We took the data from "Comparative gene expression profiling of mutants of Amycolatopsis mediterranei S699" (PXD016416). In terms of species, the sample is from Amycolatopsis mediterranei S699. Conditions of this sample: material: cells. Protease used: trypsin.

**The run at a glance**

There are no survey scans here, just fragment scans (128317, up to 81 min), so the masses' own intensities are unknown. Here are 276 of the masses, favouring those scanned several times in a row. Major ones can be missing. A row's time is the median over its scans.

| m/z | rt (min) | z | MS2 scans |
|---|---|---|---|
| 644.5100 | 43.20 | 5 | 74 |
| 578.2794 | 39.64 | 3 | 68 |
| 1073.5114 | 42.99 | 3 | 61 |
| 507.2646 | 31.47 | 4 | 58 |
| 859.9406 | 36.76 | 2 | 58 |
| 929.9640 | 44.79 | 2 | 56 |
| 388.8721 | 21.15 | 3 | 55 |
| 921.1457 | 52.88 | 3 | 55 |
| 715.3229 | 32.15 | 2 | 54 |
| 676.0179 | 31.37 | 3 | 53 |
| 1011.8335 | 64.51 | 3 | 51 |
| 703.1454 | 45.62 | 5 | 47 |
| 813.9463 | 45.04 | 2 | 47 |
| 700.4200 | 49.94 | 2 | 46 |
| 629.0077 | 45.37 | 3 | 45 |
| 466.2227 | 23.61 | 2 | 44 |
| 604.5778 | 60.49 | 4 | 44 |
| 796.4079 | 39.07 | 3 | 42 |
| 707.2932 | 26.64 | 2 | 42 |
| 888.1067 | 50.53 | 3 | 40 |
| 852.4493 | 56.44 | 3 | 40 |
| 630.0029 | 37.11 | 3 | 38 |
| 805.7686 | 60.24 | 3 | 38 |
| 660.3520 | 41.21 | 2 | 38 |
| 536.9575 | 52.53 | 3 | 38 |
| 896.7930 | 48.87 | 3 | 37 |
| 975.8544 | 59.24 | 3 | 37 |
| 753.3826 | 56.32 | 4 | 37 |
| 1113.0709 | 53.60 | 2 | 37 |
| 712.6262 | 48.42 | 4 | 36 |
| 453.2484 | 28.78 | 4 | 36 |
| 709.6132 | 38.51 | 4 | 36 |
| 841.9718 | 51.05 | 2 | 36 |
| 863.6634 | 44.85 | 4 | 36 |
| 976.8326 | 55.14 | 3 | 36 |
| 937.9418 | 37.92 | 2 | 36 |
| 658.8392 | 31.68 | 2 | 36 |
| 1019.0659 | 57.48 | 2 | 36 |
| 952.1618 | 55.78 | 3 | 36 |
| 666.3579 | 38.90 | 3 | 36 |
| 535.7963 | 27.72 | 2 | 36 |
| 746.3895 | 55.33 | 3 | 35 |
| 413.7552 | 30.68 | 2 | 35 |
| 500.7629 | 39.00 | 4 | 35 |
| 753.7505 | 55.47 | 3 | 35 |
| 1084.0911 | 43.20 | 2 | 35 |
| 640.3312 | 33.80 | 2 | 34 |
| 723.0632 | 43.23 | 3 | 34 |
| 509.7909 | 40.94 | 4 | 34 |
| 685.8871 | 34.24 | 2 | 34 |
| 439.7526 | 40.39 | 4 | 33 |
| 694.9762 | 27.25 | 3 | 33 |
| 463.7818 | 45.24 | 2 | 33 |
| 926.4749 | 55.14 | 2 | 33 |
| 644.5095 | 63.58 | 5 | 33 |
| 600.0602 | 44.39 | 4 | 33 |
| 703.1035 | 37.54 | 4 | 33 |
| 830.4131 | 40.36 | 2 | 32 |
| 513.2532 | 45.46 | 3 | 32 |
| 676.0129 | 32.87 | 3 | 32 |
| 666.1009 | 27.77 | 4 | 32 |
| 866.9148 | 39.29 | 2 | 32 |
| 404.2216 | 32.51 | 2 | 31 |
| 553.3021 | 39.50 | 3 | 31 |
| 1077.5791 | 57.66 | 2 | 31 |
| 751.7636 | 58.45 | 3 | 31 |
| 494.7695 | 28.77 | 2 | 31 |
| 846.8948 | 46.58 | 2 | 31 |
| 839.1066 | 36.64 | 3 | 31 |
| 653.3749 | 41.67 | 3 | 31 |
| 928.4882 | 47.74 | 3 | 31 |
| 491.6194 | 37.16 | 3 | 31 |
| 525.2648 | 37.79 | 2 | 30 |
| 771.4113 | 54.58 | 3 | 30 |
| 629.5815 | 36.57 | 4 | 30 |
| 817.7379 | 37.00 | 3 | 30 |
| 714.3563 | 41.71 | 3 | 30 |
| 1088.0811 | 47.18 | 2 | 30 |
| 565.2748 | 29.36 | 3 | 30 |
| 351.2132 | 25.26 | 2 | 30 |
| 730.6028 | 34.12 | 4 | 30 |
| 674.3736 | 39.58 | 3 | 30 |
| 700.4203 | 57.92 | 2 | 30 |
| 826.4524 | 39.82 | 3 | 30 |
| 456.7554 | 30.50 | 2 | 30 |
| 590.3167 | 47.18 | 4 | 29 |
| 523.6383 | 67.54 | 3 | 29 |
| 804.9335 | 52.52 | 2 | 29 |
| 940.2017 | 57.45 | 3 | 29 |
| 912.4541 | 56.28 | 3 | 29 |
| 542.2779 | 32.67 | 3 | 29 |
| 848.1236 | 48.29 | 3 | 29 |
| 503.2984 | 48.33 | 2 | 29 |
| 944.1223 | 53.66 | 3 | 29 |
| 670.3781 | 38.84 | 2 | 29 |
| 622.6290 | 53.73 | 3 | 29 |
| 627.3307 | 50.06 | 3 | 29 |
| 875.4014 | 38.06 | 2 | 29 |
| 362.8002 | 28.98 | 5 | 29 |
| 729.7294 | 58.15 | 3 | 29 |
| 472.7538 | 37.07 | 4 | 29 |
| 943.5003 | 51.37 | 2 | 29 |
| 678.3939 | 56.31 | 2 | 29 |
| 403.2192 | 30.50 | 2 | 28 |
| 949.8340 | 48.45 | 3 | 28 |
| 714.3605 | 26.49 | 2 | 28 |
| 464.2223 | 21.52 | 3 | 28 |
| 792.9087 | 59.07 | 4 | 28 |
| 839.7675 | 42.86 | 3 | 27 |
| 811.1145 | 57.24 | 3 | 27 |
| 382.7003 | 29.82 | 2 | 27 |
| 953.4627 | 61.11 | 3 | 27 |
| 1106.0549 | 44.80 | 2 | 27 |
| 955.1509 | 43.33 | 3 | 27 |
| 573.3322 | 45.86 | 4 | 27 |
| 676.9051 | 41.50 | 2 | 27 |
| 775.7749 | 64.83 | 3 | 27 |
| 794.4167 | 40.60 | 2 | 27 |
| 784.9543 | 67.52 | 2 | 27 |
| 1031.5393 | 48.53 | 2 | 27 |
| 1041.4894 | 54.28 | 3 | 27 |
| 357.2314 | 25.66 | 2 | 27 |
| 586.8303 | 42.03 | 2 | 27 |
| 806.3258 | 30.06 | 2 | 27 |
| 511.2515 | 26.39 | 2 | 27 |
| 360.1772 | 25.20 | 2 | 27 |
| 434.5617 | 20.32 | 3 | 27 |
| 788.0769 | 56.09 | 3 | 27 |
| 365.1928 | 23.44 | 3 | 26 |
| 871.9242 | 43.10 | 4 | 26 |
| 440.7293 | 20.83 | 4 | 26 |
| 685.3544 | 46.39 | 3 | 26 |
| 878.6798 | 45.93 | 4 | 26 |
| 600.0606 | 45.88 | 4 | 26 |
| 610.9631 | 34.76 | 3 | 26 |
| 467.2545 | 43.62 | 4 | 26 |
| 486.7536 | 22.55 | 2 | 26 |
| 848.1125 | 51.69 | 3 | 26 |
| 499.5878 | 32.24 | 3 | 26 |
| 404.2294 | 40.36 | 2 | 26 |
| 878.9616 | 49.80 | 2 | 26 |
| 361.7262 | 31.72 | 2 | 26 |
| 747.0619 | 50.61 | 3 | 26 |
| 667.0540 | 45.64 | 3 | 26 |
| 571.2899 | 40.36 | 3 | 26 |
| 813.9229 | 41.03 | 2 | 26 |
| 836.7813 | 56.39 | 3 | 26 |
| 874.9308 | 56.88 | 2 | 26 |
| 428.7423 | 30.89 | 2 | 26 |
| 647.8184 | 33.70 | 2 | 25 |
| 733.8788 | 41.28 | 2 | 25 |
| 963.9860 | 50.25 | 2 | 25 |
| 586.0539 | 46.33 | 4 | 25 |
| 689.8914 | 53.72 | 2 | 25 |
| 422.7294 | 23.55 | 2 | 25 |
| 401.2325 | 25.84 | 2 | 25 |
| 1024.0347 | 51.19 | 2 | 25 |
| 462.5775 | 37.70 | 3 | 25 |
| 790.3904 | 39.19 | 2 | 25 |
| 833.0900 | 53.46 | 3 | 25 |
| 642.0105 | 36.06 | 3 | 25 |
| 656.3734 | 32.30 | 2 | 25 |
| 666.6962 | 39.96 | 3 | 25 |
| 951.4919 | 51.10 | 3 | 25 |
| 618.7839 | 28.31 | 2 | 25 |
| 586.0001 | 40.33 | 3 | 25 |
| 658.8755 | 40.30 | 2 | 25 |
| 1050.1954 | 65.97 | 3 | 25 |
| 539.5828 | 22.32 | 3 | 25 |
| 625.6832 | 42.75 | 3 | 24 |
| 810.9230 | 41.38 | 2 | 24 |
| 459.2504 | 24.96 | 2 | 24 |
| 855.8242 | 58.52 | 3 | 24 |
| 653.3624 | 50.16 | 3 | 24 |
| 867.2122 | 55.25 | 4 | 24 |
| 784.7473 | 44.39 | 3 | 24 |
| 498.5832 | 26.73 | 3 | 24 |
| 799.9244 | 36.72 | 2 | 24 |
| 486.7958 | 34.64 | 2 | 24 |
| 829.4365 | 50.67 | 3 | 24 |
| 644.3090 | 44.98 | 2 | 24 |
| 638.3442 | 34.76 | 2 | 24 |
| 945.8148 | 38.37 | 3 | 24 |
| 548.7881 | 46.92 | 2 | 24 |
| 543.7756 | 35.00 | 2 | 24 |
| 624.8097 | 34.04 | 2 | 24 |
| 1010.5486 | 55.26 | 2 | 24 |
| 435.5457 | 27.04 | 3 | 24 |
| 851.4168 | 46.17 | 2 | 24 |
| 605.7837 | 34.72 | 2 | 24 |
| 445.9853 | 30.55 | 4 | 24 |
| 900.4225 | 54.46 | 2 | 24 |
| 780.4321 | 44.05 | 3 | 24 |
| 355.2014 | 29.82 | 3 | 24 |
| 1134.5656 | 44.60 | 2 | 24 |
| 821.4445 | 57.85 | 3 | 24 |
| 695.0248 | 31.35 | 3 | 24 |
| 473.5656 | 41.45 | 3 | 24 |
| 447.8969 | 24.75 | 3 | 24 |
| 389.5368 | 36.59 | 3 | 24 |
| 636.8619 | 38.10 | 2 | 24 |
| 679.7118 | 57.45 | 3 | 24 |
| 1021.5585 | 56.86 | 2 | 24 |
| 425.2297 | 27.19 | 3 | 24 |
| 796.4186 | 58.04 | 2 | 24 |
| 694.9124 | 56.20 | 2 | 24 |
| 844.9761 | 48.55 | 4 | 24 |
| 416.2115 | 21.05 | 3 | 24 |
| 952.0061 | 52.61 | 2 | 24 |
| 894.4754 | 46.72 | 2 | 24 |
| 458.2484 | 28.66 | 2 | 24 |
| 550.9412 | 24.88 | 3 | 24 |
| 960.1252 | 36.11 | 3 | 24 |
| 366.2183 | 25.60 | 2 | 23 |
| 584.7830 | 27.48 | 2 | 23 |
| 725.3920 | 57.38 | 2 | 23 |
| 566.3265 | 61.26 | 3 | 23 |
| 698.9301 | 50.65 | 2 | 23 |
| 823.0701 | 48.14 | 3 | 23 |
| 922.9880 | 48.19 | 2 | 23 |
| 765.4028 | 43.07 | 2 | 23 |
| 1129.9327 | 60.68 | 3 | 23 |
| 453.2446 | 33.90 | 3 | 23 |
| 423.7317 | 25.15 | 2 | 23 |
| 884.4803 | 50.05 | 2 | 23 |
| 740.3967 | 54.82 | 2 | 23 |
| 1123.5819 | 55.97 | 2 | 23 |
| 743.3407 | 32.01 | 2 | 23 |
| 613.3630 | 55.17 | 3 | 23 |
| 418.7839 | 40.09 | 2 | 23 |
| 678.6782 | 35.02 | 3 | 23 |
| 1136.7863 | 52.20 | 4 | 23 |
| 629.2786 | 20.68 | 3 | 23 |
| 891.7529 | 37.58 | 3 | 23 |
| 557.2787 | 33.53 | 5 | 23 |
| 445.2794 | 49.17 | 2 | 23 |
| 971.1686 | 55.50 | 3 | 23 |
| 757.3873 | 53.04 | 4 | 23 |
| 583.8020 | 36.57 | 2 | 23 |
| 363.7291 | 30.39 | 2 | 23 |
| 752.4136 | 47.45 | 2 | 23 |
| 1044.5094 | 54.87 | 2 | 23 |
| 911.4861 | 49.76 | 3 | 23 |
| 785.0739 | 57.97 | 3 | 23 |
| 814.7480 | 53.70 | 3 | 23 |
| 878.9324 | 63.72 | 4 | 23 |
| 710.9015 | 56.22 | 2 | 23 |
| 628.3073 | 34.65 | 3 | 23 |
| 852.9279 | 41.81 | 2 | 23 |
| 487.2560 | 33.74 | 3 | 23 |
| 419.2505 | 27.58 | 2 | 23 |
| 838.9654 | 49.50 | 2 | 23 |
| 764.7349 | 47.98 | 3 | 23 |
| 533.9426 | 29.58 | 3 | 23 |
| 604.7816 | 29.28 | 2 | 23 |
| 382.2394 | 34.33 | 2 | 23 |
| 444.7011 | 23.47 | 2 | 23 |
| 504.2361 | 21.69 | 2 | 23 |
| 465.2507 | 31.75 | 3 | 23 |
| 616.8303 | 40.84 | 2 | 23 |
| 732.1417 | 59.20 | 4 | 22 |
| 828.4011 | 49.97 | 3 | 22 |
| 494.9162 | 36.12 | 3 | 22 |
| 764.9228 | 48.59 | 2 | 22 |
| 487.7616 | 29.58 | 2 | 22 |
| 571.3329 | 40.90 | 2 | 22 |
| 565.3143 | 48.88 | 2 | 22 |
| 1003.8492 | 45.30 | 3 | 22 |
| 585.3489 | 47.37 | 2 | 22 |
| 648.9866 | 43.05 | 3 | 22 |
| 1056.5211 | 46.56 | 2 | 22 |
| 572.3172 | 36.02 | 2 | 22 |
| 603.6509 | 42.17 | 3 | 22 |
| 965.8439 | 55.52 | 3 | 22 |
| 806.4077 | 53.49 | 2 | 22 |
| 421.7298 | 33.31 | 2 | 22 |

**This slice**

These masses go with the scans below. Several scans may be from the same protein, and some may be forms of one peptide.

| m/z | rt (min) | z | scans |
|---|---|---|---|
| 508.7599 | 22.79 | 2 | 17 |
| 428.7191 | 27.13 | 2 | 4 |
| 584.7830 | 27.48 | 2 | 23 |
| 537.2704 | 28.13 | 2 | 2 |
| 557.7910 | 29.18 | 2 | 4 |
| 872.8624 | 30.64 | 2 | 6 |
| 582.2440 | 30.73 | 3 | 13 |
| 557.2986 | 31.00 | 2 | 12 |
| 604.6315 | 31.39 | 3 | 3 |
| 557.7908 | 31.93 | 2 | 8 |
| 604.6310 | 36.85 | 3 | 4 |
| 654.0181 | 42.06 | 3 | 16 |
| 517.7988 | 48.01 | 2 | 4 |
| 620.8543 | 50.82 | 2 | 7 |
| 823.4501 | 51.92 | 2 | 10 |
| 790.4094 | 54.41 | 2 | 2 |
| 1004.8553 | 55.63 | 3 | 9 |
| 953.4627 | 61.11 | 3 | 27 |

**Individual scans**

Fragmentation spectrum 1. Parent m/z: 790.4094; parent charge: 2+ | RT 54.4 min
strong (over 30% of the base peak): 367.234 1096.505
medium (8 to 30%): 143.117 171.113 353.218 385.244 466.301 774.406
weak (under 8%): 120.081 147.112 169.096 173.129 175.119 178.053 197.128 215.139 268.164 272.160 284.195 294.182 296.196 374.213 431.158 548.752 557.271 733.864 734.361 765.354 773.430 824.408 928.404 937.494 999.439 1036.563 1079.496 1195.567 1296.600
Suggested sequence: AVITVPAYFEDAQR 0.99
Protein: Chaperone protein DnaK (dnaK, A0A9R0P7W7)
Identified fragments: 175.119 y1, 374.213 y3, 765.354 y6, 928.404 y7, 999.439 y8, 1096.505 y9, 548.752 y9^2+, 1195.567 y10, 1296.600 y11, 171.113 b2, 284.195 b3, 385.244 b4, 1079.496 y9-NH3, 367.234 b4-H2O, 466.301 b5-H2O, 143.117 a2, 169.096 internal-PA, 197.128 internal-VP, 215.139 internal-IT, 268.164 internal-VPA, 120.081 imm(F)

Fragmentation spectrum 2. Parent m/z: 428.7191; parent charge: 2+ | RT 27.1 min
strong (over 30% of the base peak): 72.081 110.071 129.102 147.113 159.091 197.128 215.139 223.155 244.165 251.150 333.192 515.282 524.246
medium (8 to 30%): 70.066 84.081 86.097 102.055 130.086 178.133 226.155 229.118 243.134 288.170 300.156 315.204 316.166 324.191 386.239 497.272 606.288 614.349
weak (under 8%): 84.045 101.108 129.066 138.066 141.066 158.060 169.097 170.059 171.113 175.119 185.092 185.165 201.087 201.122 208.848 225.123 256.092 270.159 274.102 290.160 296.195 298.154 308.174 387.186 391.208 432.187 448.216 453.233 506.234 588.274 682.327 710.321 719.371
Suggested sequence: HIGTDWK 0.99
Protein: Chaperone protein DnaK (dnaK, A0A9R0P7W7)
Identified fragments: 147.113 y1, 333.192 y2, 448.216 y3, 606.288 y5, 719.371 y6, 251.150 b2, 308.174 b3, 524.246 b5, 710.321 b6, 129.102 y1-H2O, 130.086 y1-NH3, 316.166 y2-NH3, 588.274 y5-H2O, 290.160 b3-H2O, 391.208 b4-H2O, 506.234 b5-H2O, 223.155 a2, 682.327 a6, 171.113 internal-IG, 256.092 internal-GTD-H2O, 274.102 internal-GTD, 387.186 internal-IGTD, 84.081 imm(K-NH3), 86.097 imm(L/I), 101.108 imm(K), 110.071 imm(H), 159.091 imm(W)
Likely co-fragmented peptide: ELVEAAPK (2+, m/z 428.74): 243.134 b2, 244.165 y2, 315.204 y3, 386.239 y4, 515.282 y5, 614.349 y6

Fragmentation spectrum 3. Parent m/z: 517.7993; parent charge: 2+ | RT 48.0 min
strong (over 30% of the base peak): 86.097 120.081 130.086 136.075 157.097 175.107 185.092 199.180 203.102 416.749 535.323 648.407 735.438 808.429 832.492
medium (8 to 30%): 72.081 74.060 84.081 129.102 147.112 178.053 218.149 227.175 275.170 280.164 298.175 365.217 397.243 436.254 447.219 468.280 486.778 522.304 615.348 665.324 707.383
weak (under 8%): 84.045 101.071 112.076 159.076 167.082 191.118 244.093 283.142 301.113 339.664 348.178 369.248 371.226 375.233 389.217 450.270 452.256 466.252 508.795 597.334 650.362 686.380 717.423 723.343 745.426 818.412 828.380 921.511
Suggested sequence: TTPSIVAFAK 0.99
Protein: Chaperone protein DnaK (dnaK, A0A9R0P7W7)
Identified fragments: 147.112 y1, 218.149 y2, 365.217 y3, 436.254 y4, 535.323 y5, 648.407 y6, 735.438 y7, 832.492 y8, 416.749 y8^2+, 203.102 b2, 129.102 y1-H2O, 130.086 y1-NH3, 717.423 y7-H2O, 185.092 b2-H2O, 74.060 a1, 175.107 a2, 508.795 precursor-H2O^2+, 280.164 internal-PSI-H2O, 298.175 internal-PSI, 371.226 internal-SIVA, 389.217 internal-VAFA, 397.243 internal-PSIV, 468.280 internal-PSIVA, 615.348 internal-PSIVAF, 72.081 imm(V), 84.081 imm(K-NH3), 86.097 imm(L/I), 120.081 imm(F)

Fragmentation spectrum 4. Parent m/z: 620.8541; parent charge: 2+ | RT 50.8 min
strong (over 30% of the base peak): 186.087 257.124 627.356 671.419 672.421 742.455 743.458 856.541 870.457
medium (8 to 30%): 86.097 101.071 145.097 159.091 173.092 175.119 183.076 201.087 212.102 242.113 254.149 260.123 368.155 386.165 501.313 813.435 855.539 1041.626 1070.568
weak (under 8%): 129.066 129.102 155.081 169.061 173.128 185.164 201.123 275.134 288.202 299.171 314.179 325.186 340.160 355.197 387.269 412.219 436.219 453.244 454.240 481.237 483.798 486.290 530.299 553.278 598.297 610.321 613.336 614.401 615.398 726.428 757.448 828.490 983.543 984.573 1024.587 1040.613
Suggested sequence: EAGQIAGLNVLR 0.99
Protein: Chaperone protein DnaK (dnaK, A0A9R0P7W7)
Identified fragments: 175.119 y1, 288.202 y2, 387.269 y3, 501.313 y4, 614.401 y5, 671.419 y6, 742.455 y7, 855.539 y8, 1040.613 y10, 201.087 b2, 386.165 b4, 183.076 b2-H2O, 368.155 b4-H2O, 481.237 b5-H2O, 173.092 a2, 257.124 internal-AGQ, 299.171 internal-GQI, 86.097 imm(L/I), 101.071 imm(Q)
Likely co-fragmented peptide: TASLGWPGGIAGR (2+, m/z 621.83): 260.123 b3, 530.299 y6, 627.356 y7, 813.435 y8, 870.457 y9, 983.543 y10, 1070.568 y11

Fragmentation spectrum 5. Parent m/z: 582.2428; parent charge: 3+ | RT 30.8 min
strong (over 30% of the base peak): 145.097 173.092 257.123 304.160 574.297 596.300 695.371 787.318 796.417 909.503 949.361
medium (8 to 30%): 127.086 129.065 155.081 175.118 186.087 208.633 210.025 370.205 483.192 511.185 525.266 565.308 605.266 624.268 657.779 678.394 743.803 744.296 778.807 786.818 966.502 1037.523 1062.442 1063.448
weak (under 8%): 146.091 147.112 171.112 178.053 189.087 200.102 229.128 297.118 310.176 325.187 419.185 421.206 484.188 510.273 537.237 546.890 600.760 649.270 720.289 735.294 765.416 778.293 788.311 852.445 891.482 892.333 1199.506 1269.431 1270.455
Suggested sequence: ATSGDNHLGGDDWDER 0.99
Protein: Chaperone protein DnaK (dnaK, A0A9R0P7W7)
Identified fragments: 175.118 y1, 304.160 y2, 419.185 y3, 605.266 y4, 720.289 y5, 892.333 y7, 949.361 y8, 1062.442 y9, 1199.506 y10, 786.818 y14^2+, 173.092 b2, 778.293 y14-NH3^2+, 155.081 b2-H2O, 145.097 a2, 1063.448 y9 M+1

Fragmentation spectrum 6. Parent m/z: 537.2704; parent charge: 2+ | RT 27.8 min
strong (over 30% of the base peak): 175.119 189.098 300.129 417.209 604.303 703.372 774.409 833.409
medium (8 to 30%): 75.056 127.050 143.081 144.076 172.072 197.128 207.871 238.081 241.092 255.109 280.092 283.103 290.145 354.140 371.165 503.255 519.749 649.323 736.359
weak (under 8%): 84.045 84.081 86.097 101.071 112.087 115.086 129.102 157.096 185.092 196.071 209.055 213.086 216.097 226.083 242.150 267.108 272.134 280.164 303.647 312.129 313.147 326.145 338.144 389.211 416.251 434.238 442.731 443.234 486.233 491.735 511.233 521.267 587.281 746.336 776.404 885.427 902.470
Suggested sequence: (cam)-NQAVTNVDR 0.90
Protein: Chaperone protein DnaK (dnaK, A0A9R0P7W7)
Identified fragments: 175.119 y1, 290.145 y2, 389.211 y3, 503.255 y4, 604.303 y5, 703.372 y6, 774.409 y7, 902.470 y8, 172.072 b1, 300.129 b2, 371.165 b3, 486.233 y4-NH3, 587.281 y5-NH3, 442.731 y8-H2O^2+, 283.103 b2-NH3, 354.140 b3-NH3, 144.076 a1, 272.134 a2, 216.097 internal-TN, 84.045 imm(Q-NH3), 101.071 imm(Q), 112.087 imm(R-NH3)

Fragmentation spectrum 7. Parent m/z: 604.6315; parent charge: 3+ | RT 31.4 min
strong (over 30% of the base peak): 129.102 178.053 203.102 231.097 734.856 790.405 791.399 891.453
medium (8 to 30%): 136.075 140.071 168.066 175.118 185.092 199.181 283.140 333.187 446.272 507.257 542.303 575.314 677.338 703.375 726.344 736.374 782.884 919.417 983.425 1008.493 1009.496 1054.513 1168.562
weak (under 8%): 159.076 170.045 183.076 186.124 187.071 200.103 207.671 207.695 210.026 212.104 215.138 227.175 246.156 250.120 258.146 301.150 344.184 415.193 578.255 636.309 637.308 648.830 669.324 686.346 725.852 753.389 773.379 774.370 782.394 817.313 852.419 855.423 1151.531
Suggested sequence: TEIDGKNYTSQEISAR 0.99
Protein: Chaperone protein DnaK (dnaK, A0A9R0P7W7)
Identified fragments: 175.118 y1, 246.156 y2, 333.187 y3, 446.272 y4, 575.314 y5, 703.375 y6, 790.405 y7, 891.453 y8, 1054.513 y9, 1168.562 y10, 648.830 y11^2+, 677.338 y12^2+, 734.856 y13^2+, 791.399 y14^2+, 231.097 b2, 344.184 b3, 686.346 y6-NH3, 773.379 y7-NH3, 1151.531 y10-NH3, 725.852 y13-H2O^2+, 726.344 y13-NH3^2+, 782.394 y14-H2O^2+, 782.884 y14-NH3^2+, 203.102 a2, 159.076 internal-SA, 186.124 internal-GK, 301.150 internal-DGK, 415.193 internal-DGKN, 507.257 internal-KNYT, 136.075 imm(Y)

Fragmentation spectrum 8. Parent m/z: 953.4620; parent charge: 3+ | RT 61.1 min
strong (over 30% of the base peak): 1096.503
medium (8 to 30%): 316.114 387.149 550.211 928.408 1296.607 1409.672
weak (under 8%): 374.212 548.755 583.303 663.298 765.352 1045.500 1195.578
Compared with scan 1, this peptide measures about 1278.56 Da heavier. Recurring here: that scan's y3, y6, y7, y9, y9^2+, y10 and y11.
Suggested sequence: DAEAYLGETITDAVITVPAYFEDAQR 0.90
Protein: Chaperone protein DnaK (dnaK, A0A9R0P7W7)
Identified fragments: 374.212 y3, 765.352 y6, 928.408 y7, 1096.503 y9, 548.755 y9^2+, 1195.578 y10, 1296.607 y11, 316.114 b3, 387.149 b4, 550.211 b5, 663.298 b6

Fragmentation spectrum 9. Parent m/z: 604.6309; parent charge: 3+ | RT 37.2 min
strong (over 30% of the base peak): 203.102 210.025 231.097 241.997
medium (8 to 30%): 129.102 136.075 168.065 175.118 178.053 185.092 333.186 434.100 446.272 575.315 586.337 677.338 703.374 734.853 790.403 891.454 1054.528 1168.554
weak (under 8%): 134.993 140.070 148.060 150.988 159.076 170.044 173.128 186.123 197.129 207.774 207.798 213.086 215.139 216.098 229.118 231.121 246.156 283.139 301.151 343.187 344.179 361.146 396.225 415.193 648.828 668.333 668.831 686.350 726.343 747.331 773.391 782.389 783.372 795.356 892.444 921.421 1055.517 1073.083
The same precursor as scan 7, but 6 min later. Recurring here: scan 7's y6, y7, y8, y9, y10, y11^2+, y12^2+ and y13^2+.
Suggested sequence: TEIDGKNYTSQEISAR 0.99
Protein: Chaperone protein DnaK (dnaK, A0A9R0P7W7)
Identified fragments: 175.118 y1, 246.156 y2, 333.186 y3, 446.272 y4, 575.315 y5, 703.374 y6, 790.403 y7, 891.454 y8, 1054.528 y9, 1168.554 y10, 648.828 y11^2+, 677.338 y12^2+, 734.853 y13^2+, 231.097 b2, 344.179 b3, 921.421 b8, 686.350 y6-NH3, 343.187 y6-H2O^2+, 668.333 y12-H2O^2+, 668.831 y12-NH3^2+, 726.343 y13-NH3^2+, 782.389 y14-H2O^2+, 213.086 b2-H2O, 203.102 a2, 159.076 internal-SA, 186.123 internal-GK, 216.098 internal-SQ, 229.118 internal-ID, 301.151 internal-DGK, 415.193 internal-DGKN, 136.075 imm(Y)

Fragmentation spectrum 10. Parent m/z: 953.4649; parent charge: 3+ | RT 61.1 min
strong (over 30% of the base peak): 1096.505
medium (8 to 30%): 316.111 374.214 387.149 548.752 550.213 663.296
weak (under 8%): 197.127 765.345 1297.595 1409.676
Same precursor as scan 8 and at about the same time. Recurring here: scan 8's b3, b4, b5, b6, y3, y6, y9 and y9^2+.
Suggested sequence: DAEAYLGETITDAVITVPAYFEDAQR 0.90
Protein: Chaperone protein DnaK (dnaK, A0A9R0P7W7)
Identified fragments: 374.214 y3, 765.345 y6, 1096.505 y9, 548.752 y9^2+, 316.111 b3, 387.149 b4, 550.213 b5, 663.296 b6, 197.127 internal-VP

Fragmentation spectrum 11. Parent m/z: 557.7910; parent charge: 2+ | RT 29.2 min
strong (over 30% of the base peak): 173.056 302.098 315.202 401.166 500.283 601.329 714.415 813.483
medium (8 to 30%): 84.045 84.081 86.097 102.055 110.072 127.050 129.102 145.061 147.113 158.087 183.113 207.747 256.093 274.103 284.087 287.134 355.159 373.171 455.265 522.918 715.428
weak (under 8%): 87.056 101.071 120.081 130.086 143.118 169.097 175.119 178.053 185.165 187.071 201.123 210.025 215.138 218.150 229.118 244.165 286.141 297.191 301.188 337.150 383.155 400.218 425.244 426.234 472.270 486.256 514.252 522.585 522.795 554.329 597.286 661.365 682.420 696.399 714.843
Suggested sequence: N(deam)GEVLTGQPAK 0.99
Protein: Chaperone protein DnaK (dnaK, A0A9R0P7W7)
Identified fragments: 147.113 y1, 218.150 y2, 315.202 y3, 500.283 y5, 601.329 y6, 714.415 y7, 813.483 y8, 173.056 b2, 302.098 b3, 401.166 b4, 514.252 b5, 129.102 y1-H2O, 130.086 y1-NH3, 201.123 y2-NH3, 297.191 y3-H2O, 426.234 y4-NH3, 696.399 y7-H2O, 284.087 b3-H2O, 383.155 b4-H2O, 597.286 b6-H2O, 145.061 a2, 274.103 a3, 373.171 a4, 486.256 a5, 169.097 internal-PA, 187.071 internal-GE, 215.138 internal-LT, 229.118 internal-EV, 286.141 internal-GEV, 287.134 internal-TGQ, 400.218 internal-LTGQ, 84.045 imm(E-H2O), 84.081 imm(K-NH3), 86.097 imm(L/I), 101.071 imm(Q), 102.055 imm(E)

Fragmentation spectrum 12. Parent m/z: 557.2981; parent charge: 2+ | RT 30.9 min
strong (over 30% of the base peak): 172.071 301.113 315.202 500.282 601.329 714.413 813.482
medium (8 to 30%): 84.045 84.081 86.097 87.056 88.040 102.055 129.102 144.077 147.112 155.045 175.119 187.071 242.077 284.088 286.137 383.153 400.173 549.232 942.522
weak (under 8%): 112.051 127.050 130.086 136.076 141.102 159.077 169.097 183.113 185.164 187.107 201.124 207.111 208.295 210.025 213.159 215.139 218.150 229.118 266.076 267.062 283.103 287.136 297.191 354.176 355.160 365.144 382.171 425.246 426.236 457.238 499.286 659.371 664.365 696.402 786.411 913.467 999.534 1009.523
Compared with scan 11, this peptide measures about 0.99 Da lighter. The peaks in common include scan 11's y1, y2, y3, y5, y6, y7 and y8. Moved by the same mass: scan 11's b2 to 172.071, b3 to 301.113.
Suggested sequence: NGEVLTGQPAK 0.99
Protein: Chaperone protein DnaK (dnaK, A0A9R0P7W7)
Identified fragments: 147.112 y1, 218.150 y2, 315.202 y3, 500.282 y5, 601.329 y6, 714.413 y7, 813.482 y8, 942.522 y9, 172.071 b2, 301.113 b3, 129.102 y1-H2O, 130.086 y1-NH3, 201.124 y2-NH3, 297.191 y3-H2O, 426.236 y4-NH3, 696.402 y7-H2O, 155.045 b2-NH3, 283.103 b3-H2O, 284.088 b3-NH3, 382.171 b4-H2O, 383.153 b4-NH3, 87.056 a1, 144.077 a2, 141.102 internal-PA-CO, 159.077 internal-TG, 169.097 internal-PA, 185.164 internal-VL-CO, 187.071 internal-GE, 213.159 internal-VL, 215.139 internal-LT, 229.118 internal-EV, 286.137 internal-GEV, 287.136 internal-TGQ, 354.176 internal-GQPA, 84.045 imm(E-H2O), 84.081 imm(K-NH3), 86.097 imm(L/I), 102.055 imm(E)

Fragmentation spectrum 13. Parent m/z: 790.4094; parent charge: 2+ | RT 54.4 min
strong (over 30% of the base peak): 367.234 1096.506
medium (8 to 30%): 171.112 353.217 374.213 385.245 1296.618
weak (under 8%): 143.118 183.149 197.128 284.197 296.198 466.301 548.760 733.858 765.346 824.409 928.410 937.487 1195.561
The same precursor as scan 1 and at about the same time. Recurring here: that scan's b4, y3, y6, y7, y9, y9^2+, y10 and y11.
Suggested sequence: AVITVPAYFEDAQR 0.99
Protein: Chaperone protein DnaK (dnaK, A0A9R0P7W7)
Identified fragments: 374.213 y3, 765.346 y6, 928.410 y7, 1096.506 y9, 548.760 y9^2+, 1195.561 y10, 1296.618 y11, 171.112 b2, 284.197 b3, 385.245 b4, 367.234 b4-H2O, 466.301 b5-H2O, 143.118 a2, 197.128 internal-VP

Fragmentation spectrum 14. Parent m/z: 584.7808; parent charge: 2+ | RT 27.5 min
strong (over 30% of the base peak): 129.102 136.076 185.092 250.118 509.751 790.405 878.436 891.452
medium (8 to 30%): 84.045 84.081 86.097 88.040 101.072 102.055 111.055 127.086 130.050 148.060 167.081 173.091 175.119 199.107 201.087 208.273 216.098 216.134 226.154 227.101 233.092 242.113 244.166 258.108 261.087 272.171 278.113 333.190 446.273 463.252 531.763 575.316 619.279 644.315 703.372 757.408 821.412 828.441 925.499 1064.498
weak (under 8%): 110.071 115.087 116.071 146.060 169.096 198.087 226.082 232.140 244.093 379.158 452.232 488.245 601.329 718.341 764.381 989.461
Compared with scan 9, this peptide measures about 643.32 Da lighter. Shared peaks include that scan's y1, y3, y4, y5, y6, y7 and y8.
Suggested sequence: NYTSQEISAR 0.90
Protein: Chaperone protein DnaK (dnaK, A0A9R0P7W7)
Identified fragments: 175.119 y1, 333.190 y3, 446.273 y4, 575.316 y5, 703.372 y6, 790.405 y7, 891.452 y8, 278.113 b2, 379.158 b3, 261.087 b2-NH3, 250.118 a2, 84.045 imm(E-H2O), 86.097 imm(L/I), 101.072 imm(Q), 102.055 imm(E), 136.076 imm(Y)

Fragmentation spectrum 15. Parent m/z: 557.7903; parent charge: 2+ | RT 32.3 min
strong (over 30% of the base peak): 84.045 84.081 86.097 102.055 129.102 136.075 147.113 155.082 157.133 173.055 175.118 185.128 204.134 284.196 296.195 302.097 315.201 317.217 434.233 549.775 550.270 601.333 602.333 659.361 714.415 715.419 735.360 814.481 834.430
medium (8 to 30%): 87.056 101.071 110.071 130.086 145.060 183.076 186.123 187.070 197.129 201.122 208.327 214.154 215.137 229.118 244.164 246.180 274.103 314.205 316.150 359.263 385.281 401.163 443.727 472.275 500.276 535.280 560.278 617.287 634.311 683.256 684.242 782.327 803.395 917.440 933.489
Same precursor as scan 11, but 3 min later. The peaks in common include that scan's b2, b3, b4, y1, y3, y5, y6 and y7.
Suggested sequence: N(deam)GEVLTGQPAK 0.98
Protein: Chaperone protein DnaK (dnaK, A0A9R0P7W7)
Identified fragments: 147.113 y1, 315.201 y3, 500.276 y5, 601.333 y6, 714.415 y7, 173.055 b2, 302.097 b3, 401.163 b4, 129.102 y1-H2O, 130.086 y1-NH3, 201.122 y2-NH3, 145.060 a2, 274.103 a3, 296.195 internal-VLT-H2O, 314.205 internal-VLT, 84.045 imm(E-H2O), 84.081 imm(K-NH3), 86.097 imm(L/I), 101.071 imm(Q), 102.055 imm(E)

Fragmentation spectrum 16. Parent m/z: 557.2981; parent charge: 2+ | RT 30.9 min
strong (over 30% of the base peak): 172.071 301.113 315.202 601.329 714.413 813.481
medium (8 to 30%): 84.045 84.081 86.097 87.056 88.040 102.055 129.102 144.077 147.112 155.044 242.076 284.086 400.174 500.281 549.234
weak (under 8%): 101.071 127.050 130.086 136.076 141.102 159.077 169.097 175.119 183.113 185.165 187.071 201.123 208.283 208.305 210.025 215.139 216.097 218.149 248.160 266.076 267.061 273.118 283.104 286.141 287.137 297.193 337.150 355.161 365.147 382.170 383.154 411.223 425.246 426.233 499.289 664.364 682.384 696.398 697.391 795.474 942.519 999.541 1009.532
The same precursor as scan 12 and at about the same time. The peaks in common include scan 12's y1, y2, y3, y5, y6, y7, y8 and y9.
Suggested sequence: NGEVLTGQPAK 0.99
Protein: Chaperone protein DnaK (dnaK, A0A9R0P7W7)
Identified fragments: 147.112 y1, 218.149 y2, 315.202 y3, 500.281 y5, 601.329 y6, 714.413 y7, 813.481 y8, 942.519 y9, 999.541 y10, 172.071 b2, 301.113 b3, 129.102 y1-H2O, 130.086 y1-NH3, 201.123 y2-NH3, 297.193 y3-H2O, 425.246 y4-H2O, 426.233 y4-NH3, 696.398 y7-H2O, 697.391 y7-NH3, 795.474 y8-H2O, 155.044 b2-NH3, 283.104 b3-H2O, 284.086 b3-NH3, 382.170 b4-H2O, 383.154 b4-NH3, 87.056 a1, 144.077 a2, 273.118 a3, 141.102 internal-PA-CO, 159.077 internal-TG, 169.097 internal-PA, 187.071 internal-GE, 215.139 internal-LT, 286.141 internal-GEV, 287.137 internal-TGQ, 84.045 imm(E-H2O), 84.081 imm(K-NH3), 86.097 imm(L/I), 101.071 imm(Q), 102.055 imm(E)

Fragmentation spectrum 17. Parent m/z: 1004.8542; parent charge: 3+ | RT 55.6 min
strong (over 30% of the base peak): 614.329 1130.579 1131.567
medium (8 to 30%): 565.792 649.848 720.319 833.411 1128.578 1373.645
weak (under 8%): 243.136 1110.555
Suggested sequence: AVGIDLGTTNSVVAVLEGGEPTVIANSEGSR 0.60; else something else 0.40
Protein: Chaperone protein DnaK (dnaK, A0A9R0P7W7), if the peptide is right
Identified fragments: 720.319 y7, 833.411 y8, 1130.579 y11, 565.792 y11^2+, 1373.645 y14, 1128.578 b12, 1110.555 b12-H2O

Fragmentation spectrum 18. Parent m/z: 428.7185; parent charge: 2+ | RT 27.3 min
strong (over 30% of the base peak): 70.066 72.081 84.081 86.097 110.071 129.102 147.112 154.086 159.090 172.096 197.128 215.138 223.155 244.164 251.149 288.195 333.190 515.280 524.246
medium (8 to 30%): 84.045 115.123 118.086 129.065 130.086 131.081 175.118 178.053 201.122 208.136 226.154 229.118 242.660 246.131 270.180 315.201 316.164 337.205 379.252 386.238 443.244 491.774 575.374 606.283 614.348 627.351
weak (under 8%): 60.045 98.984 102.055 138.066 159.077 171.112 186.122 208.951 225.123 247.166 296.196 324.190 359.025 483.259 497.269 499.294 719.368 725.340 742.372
The same precursor as scan 2 and at about the same time. The peaks in common include scan 2's b2, b5, y1, y2, y5 and y6.
Suggested sequence: HIGTDWK 0.95
Protein: Chaperone protein DnaK (dnaK, A0A9R0P7W7)
Identified fragments: 147.112 y1, 333.190 y2, 606.283 y5, 719.368 y6, 251.149 b2, 524.246 b5, 129.102 y1-H2O, 130.086 y1-NH3, 316.164 y2-NH3, 223.155 a2, 84.081 imm(K-NH3), 86.097 imm(L/I), 110.071 imm(H), 159.090 imm(W)
Likely co-fragmented peptide: ELVEAAPK (2+, m/z 428.74): 244.164 y2, 315.201 y3, 386.238 y4, 515.280 y5, 614.348 y6

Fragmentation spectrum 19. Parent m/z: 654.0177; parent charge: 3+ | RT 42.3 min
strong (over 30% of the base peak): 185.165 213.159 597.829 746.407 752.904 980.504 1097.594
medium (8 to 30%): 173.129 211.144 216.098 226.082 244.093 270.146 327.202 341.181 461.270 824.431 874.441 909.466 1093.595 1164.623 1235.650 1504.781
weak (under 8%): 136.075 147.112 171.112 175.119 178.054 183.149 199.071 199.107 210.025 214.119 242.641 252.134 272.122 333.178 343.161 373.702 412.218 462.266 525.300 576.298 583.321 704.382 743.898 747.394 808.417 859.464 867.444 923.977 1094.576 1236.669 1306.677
Suggested sequence: IVNEPTAAALAYGLDKGEK 0.99
Protein: Chaperone protein DnaK (dnaK, A0A9R0P7W7)
Identified fragments: 147.112 y1, 333.178 y3, 461.270 y4, 576.298 y5, 746.407 y7, 373.702 y7^2+, 909.466 y8, 980.504 y9, 1093.595 y10, 1164.623 y11, 1235.650 y12, 1306.677 y13, 704.382 y14^2+, 1504.781 y15, 752.904 y15^2+, 874.441 y17^2+, 923.977 y18^2+, 213.159 b2, 327.202 b3, 867.444 b9, 743.898 y15-H2O^2+, 808.417 y16-H2O^2+, 185.165 a2, 171.112 internal-GL, 199.107 internal-PT, 214.119 internal-VN, 216.098 internal-NE-CO, 226.082 internal-NE-H2O, 244.093 internal-NE, 252.134 internal-PTA-H2O, 270.146 internal-PTA, 341.181 internal-PTAA, 343.161 internal-VNE, 412.218 internal-PTAAA, 525.300 internal-PTAAAL, 136.075 imm(Y)

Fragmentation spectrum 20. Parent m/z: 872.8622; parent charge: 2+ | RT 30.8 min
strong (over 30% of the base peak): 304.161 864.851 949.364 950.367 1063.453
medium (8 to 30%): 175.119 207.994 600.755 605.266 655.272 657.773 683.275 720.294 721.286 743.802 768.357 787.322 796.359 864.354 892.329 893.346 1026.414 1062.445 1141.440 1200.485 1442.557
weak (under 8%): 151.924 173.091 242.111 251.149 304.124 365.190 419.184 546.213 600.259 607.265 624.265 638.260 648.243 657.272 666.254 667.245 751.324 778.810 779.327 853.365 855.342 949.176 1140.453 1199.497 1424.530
Same neutral mass as scan 5, at another charge and at about the same time. Shared peaks include scan 5's y2, y3, y4, y5, y7, y8, y9 and y10.
Suggested sequence: ATSGDNHLGGDDWDER 0.99
Protein: Chaperone protein DnaK (dnaK, A0A9R0P7W7)
Identified fragments: 175.119 y1, 304.161 y2, 419.184 y3, 605.266 y4, 720.294 y5, 892.329 y7, 949.364 y8, 1062.445 y9, 1199.497 y10, 600.259 y10^2+, 657.272 y11^2+, 173.091 b2, 546.213 b6, 683.275 b7, 796.359 b8, 853.365 b9, 1140.453 b12, 721.286 b14^2+, 242.111 b3-H2O, 666.254 b7-NH3, 779.327 b8-NH3, 1424.530 b14-NH3, 768.357 a8, 864.354 precursor-NH3^2+, 251.149 internal-HL, 365.190 internal-NHL, 864.851 precursor-NH3^2+ M+1

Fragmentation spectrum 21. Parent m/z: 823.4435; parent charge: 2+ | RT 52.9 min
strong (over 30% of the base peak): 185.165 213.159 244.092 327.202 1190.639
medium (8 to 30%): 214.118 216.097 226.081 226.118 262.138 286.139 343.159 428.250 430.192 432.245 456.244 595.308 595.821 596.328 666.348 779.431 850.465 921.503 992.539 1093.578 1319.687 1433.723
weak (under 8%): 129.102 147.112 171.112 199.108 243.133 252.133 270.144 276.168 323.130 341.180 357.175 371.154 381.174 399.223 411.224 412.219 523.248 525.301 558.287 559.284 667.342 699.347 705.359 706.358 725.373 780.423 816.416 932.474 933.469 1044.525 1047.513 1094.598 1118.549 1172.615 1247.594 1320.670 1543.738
Compared with scan 19, the neutral mass is about 314.16 Da lighter. Recurring here: scan 19's b2, b3 and y1. Shifted by that mass: that scan's y5 to 262.138 (y2 here), y7 to 432.245 (y4 here), y8 to 595.308 (y5 here), y9 to 666.348 (y6 here), y10 to 779.431 (y7 here).
Suggested sequence: IVNEPTAAALAYGLDK 0.99
Protein: Chaperone protein DnaK (dnaK, A0A9R0P7W7)
Identified fragments: 147.112 y1, 262.138 y2, 432.245 y4, 595.308 y5, 666.348 y6, 779.431 y7, 850.465 y8, 921.503 y9, 992.539 y10, 1093.578 y11, 1190.639 y12, 595.821 y12^2+, 1319.687 y13, 1433.723 y14, 213.159 b2, 327.202 b3, 456.244 b4, 725.373 b7, 129.102 y1-H2O, 1172.615 y12-H2O, 185.165 a2, 428.250 a4, 171.112 internal-GL, 199.108 internal-PT, 214.118 internal-VN, 216.097 internal-NE-CO, 226.081 internal-NE-H2O, 244.092 internal-NE, 252.133 internal-PTA-H2O, 270.144 internal-PTA, 286.139 internal-GLD, 341.180 internal-PTAA, 343.159 internal-VNE, 412.219 internal-PTAAA, 525.301 internal-PTAAAL, 596.328 y12^2+ M+1

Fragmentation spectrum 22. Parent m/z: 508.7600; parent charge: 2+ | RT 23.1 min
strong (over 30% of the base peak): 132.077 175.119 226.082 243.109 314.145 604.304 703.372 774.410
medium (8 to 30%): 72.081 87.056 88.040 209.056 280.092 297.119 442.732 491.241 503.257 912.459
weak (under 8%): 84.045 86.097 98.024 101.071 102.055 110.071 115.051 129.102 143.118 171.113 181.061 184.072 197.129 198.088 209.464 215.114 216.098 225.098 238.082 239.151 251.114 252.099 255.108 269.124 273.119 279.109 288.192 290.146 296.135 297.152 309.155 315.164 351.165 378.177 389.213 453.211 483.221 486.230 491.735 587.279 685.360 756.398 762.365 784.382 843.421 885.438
Against scan 6, the neutral mass is about 57.02 Da lighter. Shared peaks include scan 6's y1, y2, y3, y4, y5, y6 and y7. Moved by the same mass: scan 6's b2 to 243.109, b3 to 314.145.
Suggested sequence: NQAVTNVDR 0.99
Protein: Chaperone protein DnaK (dnaK, A0A9R0P7W7)
Identified fragments: 175.119 y1, 290.146 y2, 389.213 y3, 503.257 y4, 604.304 y5, 703.372 y6, 774.410 y7, 243.109 b2, 314.145 b3, 273.119 y2-NH3, 486.230 y4-NH3, 587.279 y5-NH3, 685.360 y6-H2O, 756.398 y7-H2O, 885.438 y8-NH3, 442.732 y8-H2O^2+, 225.098 b2-H2O, 226.082 b2-NH3, 296.135 b3-H2O, 297.119 b3-NH3, 87.056 a1, 215.114 a2, 143.118 internal-AV-CO, 171.113 internal-AV, 198.088 internal-TN-H2O, 216.098 internal-TN, 315.164 internal-VTN, 72.081 imm(V), 84.045 imm(Q-NH3), 88.040 imm(D), 101.071 imm(Q)

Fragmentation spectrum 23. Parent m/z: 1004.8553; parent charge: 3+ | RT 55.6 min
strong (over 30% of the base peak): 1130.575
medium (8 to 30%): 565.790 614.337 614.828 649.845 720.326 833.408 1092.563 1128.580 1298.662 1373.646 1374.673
Suggested sequence: AVGIDLGTTNSVVAVLEGGEPTVIANSEGSR 0.60; else something else 0.40
Protein: Chaperone protein DnaK (dnaK, A0A9R0P7W7), if the peptide is right
Identified fragments: 720.326 y7, 833.408 y8, 1130.575 y11, 565.790 y11^2+, 1373.646 y14, 1128.580 b12

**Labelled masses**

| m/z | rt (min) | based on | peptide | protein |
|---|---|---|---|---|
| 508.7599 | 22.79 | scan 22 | NQAVTNVDR | dnaK |
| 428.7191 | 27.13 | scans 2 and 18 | HIGTDWK | dnaK |
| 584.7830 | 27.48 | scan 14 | NYTSQEISAR | dnaK |
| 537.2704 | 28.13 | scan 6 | (cam)-NQAVTNVDR | dnaK |
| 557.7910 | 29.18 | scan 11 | N(deam)GEVLTGQPAK | dnaK |
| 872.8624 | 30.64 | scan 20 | ATSGDNHLGGDDWDER | dnaK |
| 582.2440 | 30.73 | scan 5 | ATSGDNHLGGDDWDER | dnaK |
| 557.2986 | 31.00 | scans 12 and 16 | NGEVLTGQPAK | dnaK |
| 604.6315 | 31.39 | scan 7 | TEIDGKNYTSQEISAR | dnaK |
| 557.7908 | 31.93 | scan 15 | N(deam)GEVLTGQPAK | dnaK |
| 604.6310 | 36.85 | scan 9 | TEIDGKNYTSQEISAR | dnaK |
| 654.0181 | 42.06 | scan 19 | IVNEPTAAALAYGLDKGEK | dnaK |
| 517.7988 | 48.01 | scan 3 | TTPSIVAFAK | dnaK |
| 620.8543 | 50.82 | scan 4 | EAGQIAGLNVLR | dnaK |
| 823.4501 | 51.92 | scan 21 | IVNEPTAAALAYGLDK | dnaK |
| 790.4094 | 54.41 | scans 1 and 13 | AVITVPAYFEDAQR | dnaK |
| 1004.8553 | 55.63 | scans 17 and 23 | AVGIDLGTTNSVVAVLEGGEPTVIANSEGSR (uncertain) | dnaK, if the peptide is right |
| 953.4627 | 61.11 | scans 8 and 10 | DAEAYLGETITDAVITVPAYFEDAQR | dnaK |

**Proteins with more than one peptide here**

- Scans 1, 2, 3, 4, 5, 6, 7, 8, 9, 10, 11, 12, 13, 14, 15, 16, 18, 19, 20, 21 and 22: 12 peptides of Chaperone protein DnaK (dnaK, A0A9R0P7W7). These scans cover residues 35-64, 72-94, 102-127, 132-162 and 192-207 of its 624 residues. Scans 17 and 23 may belong here too.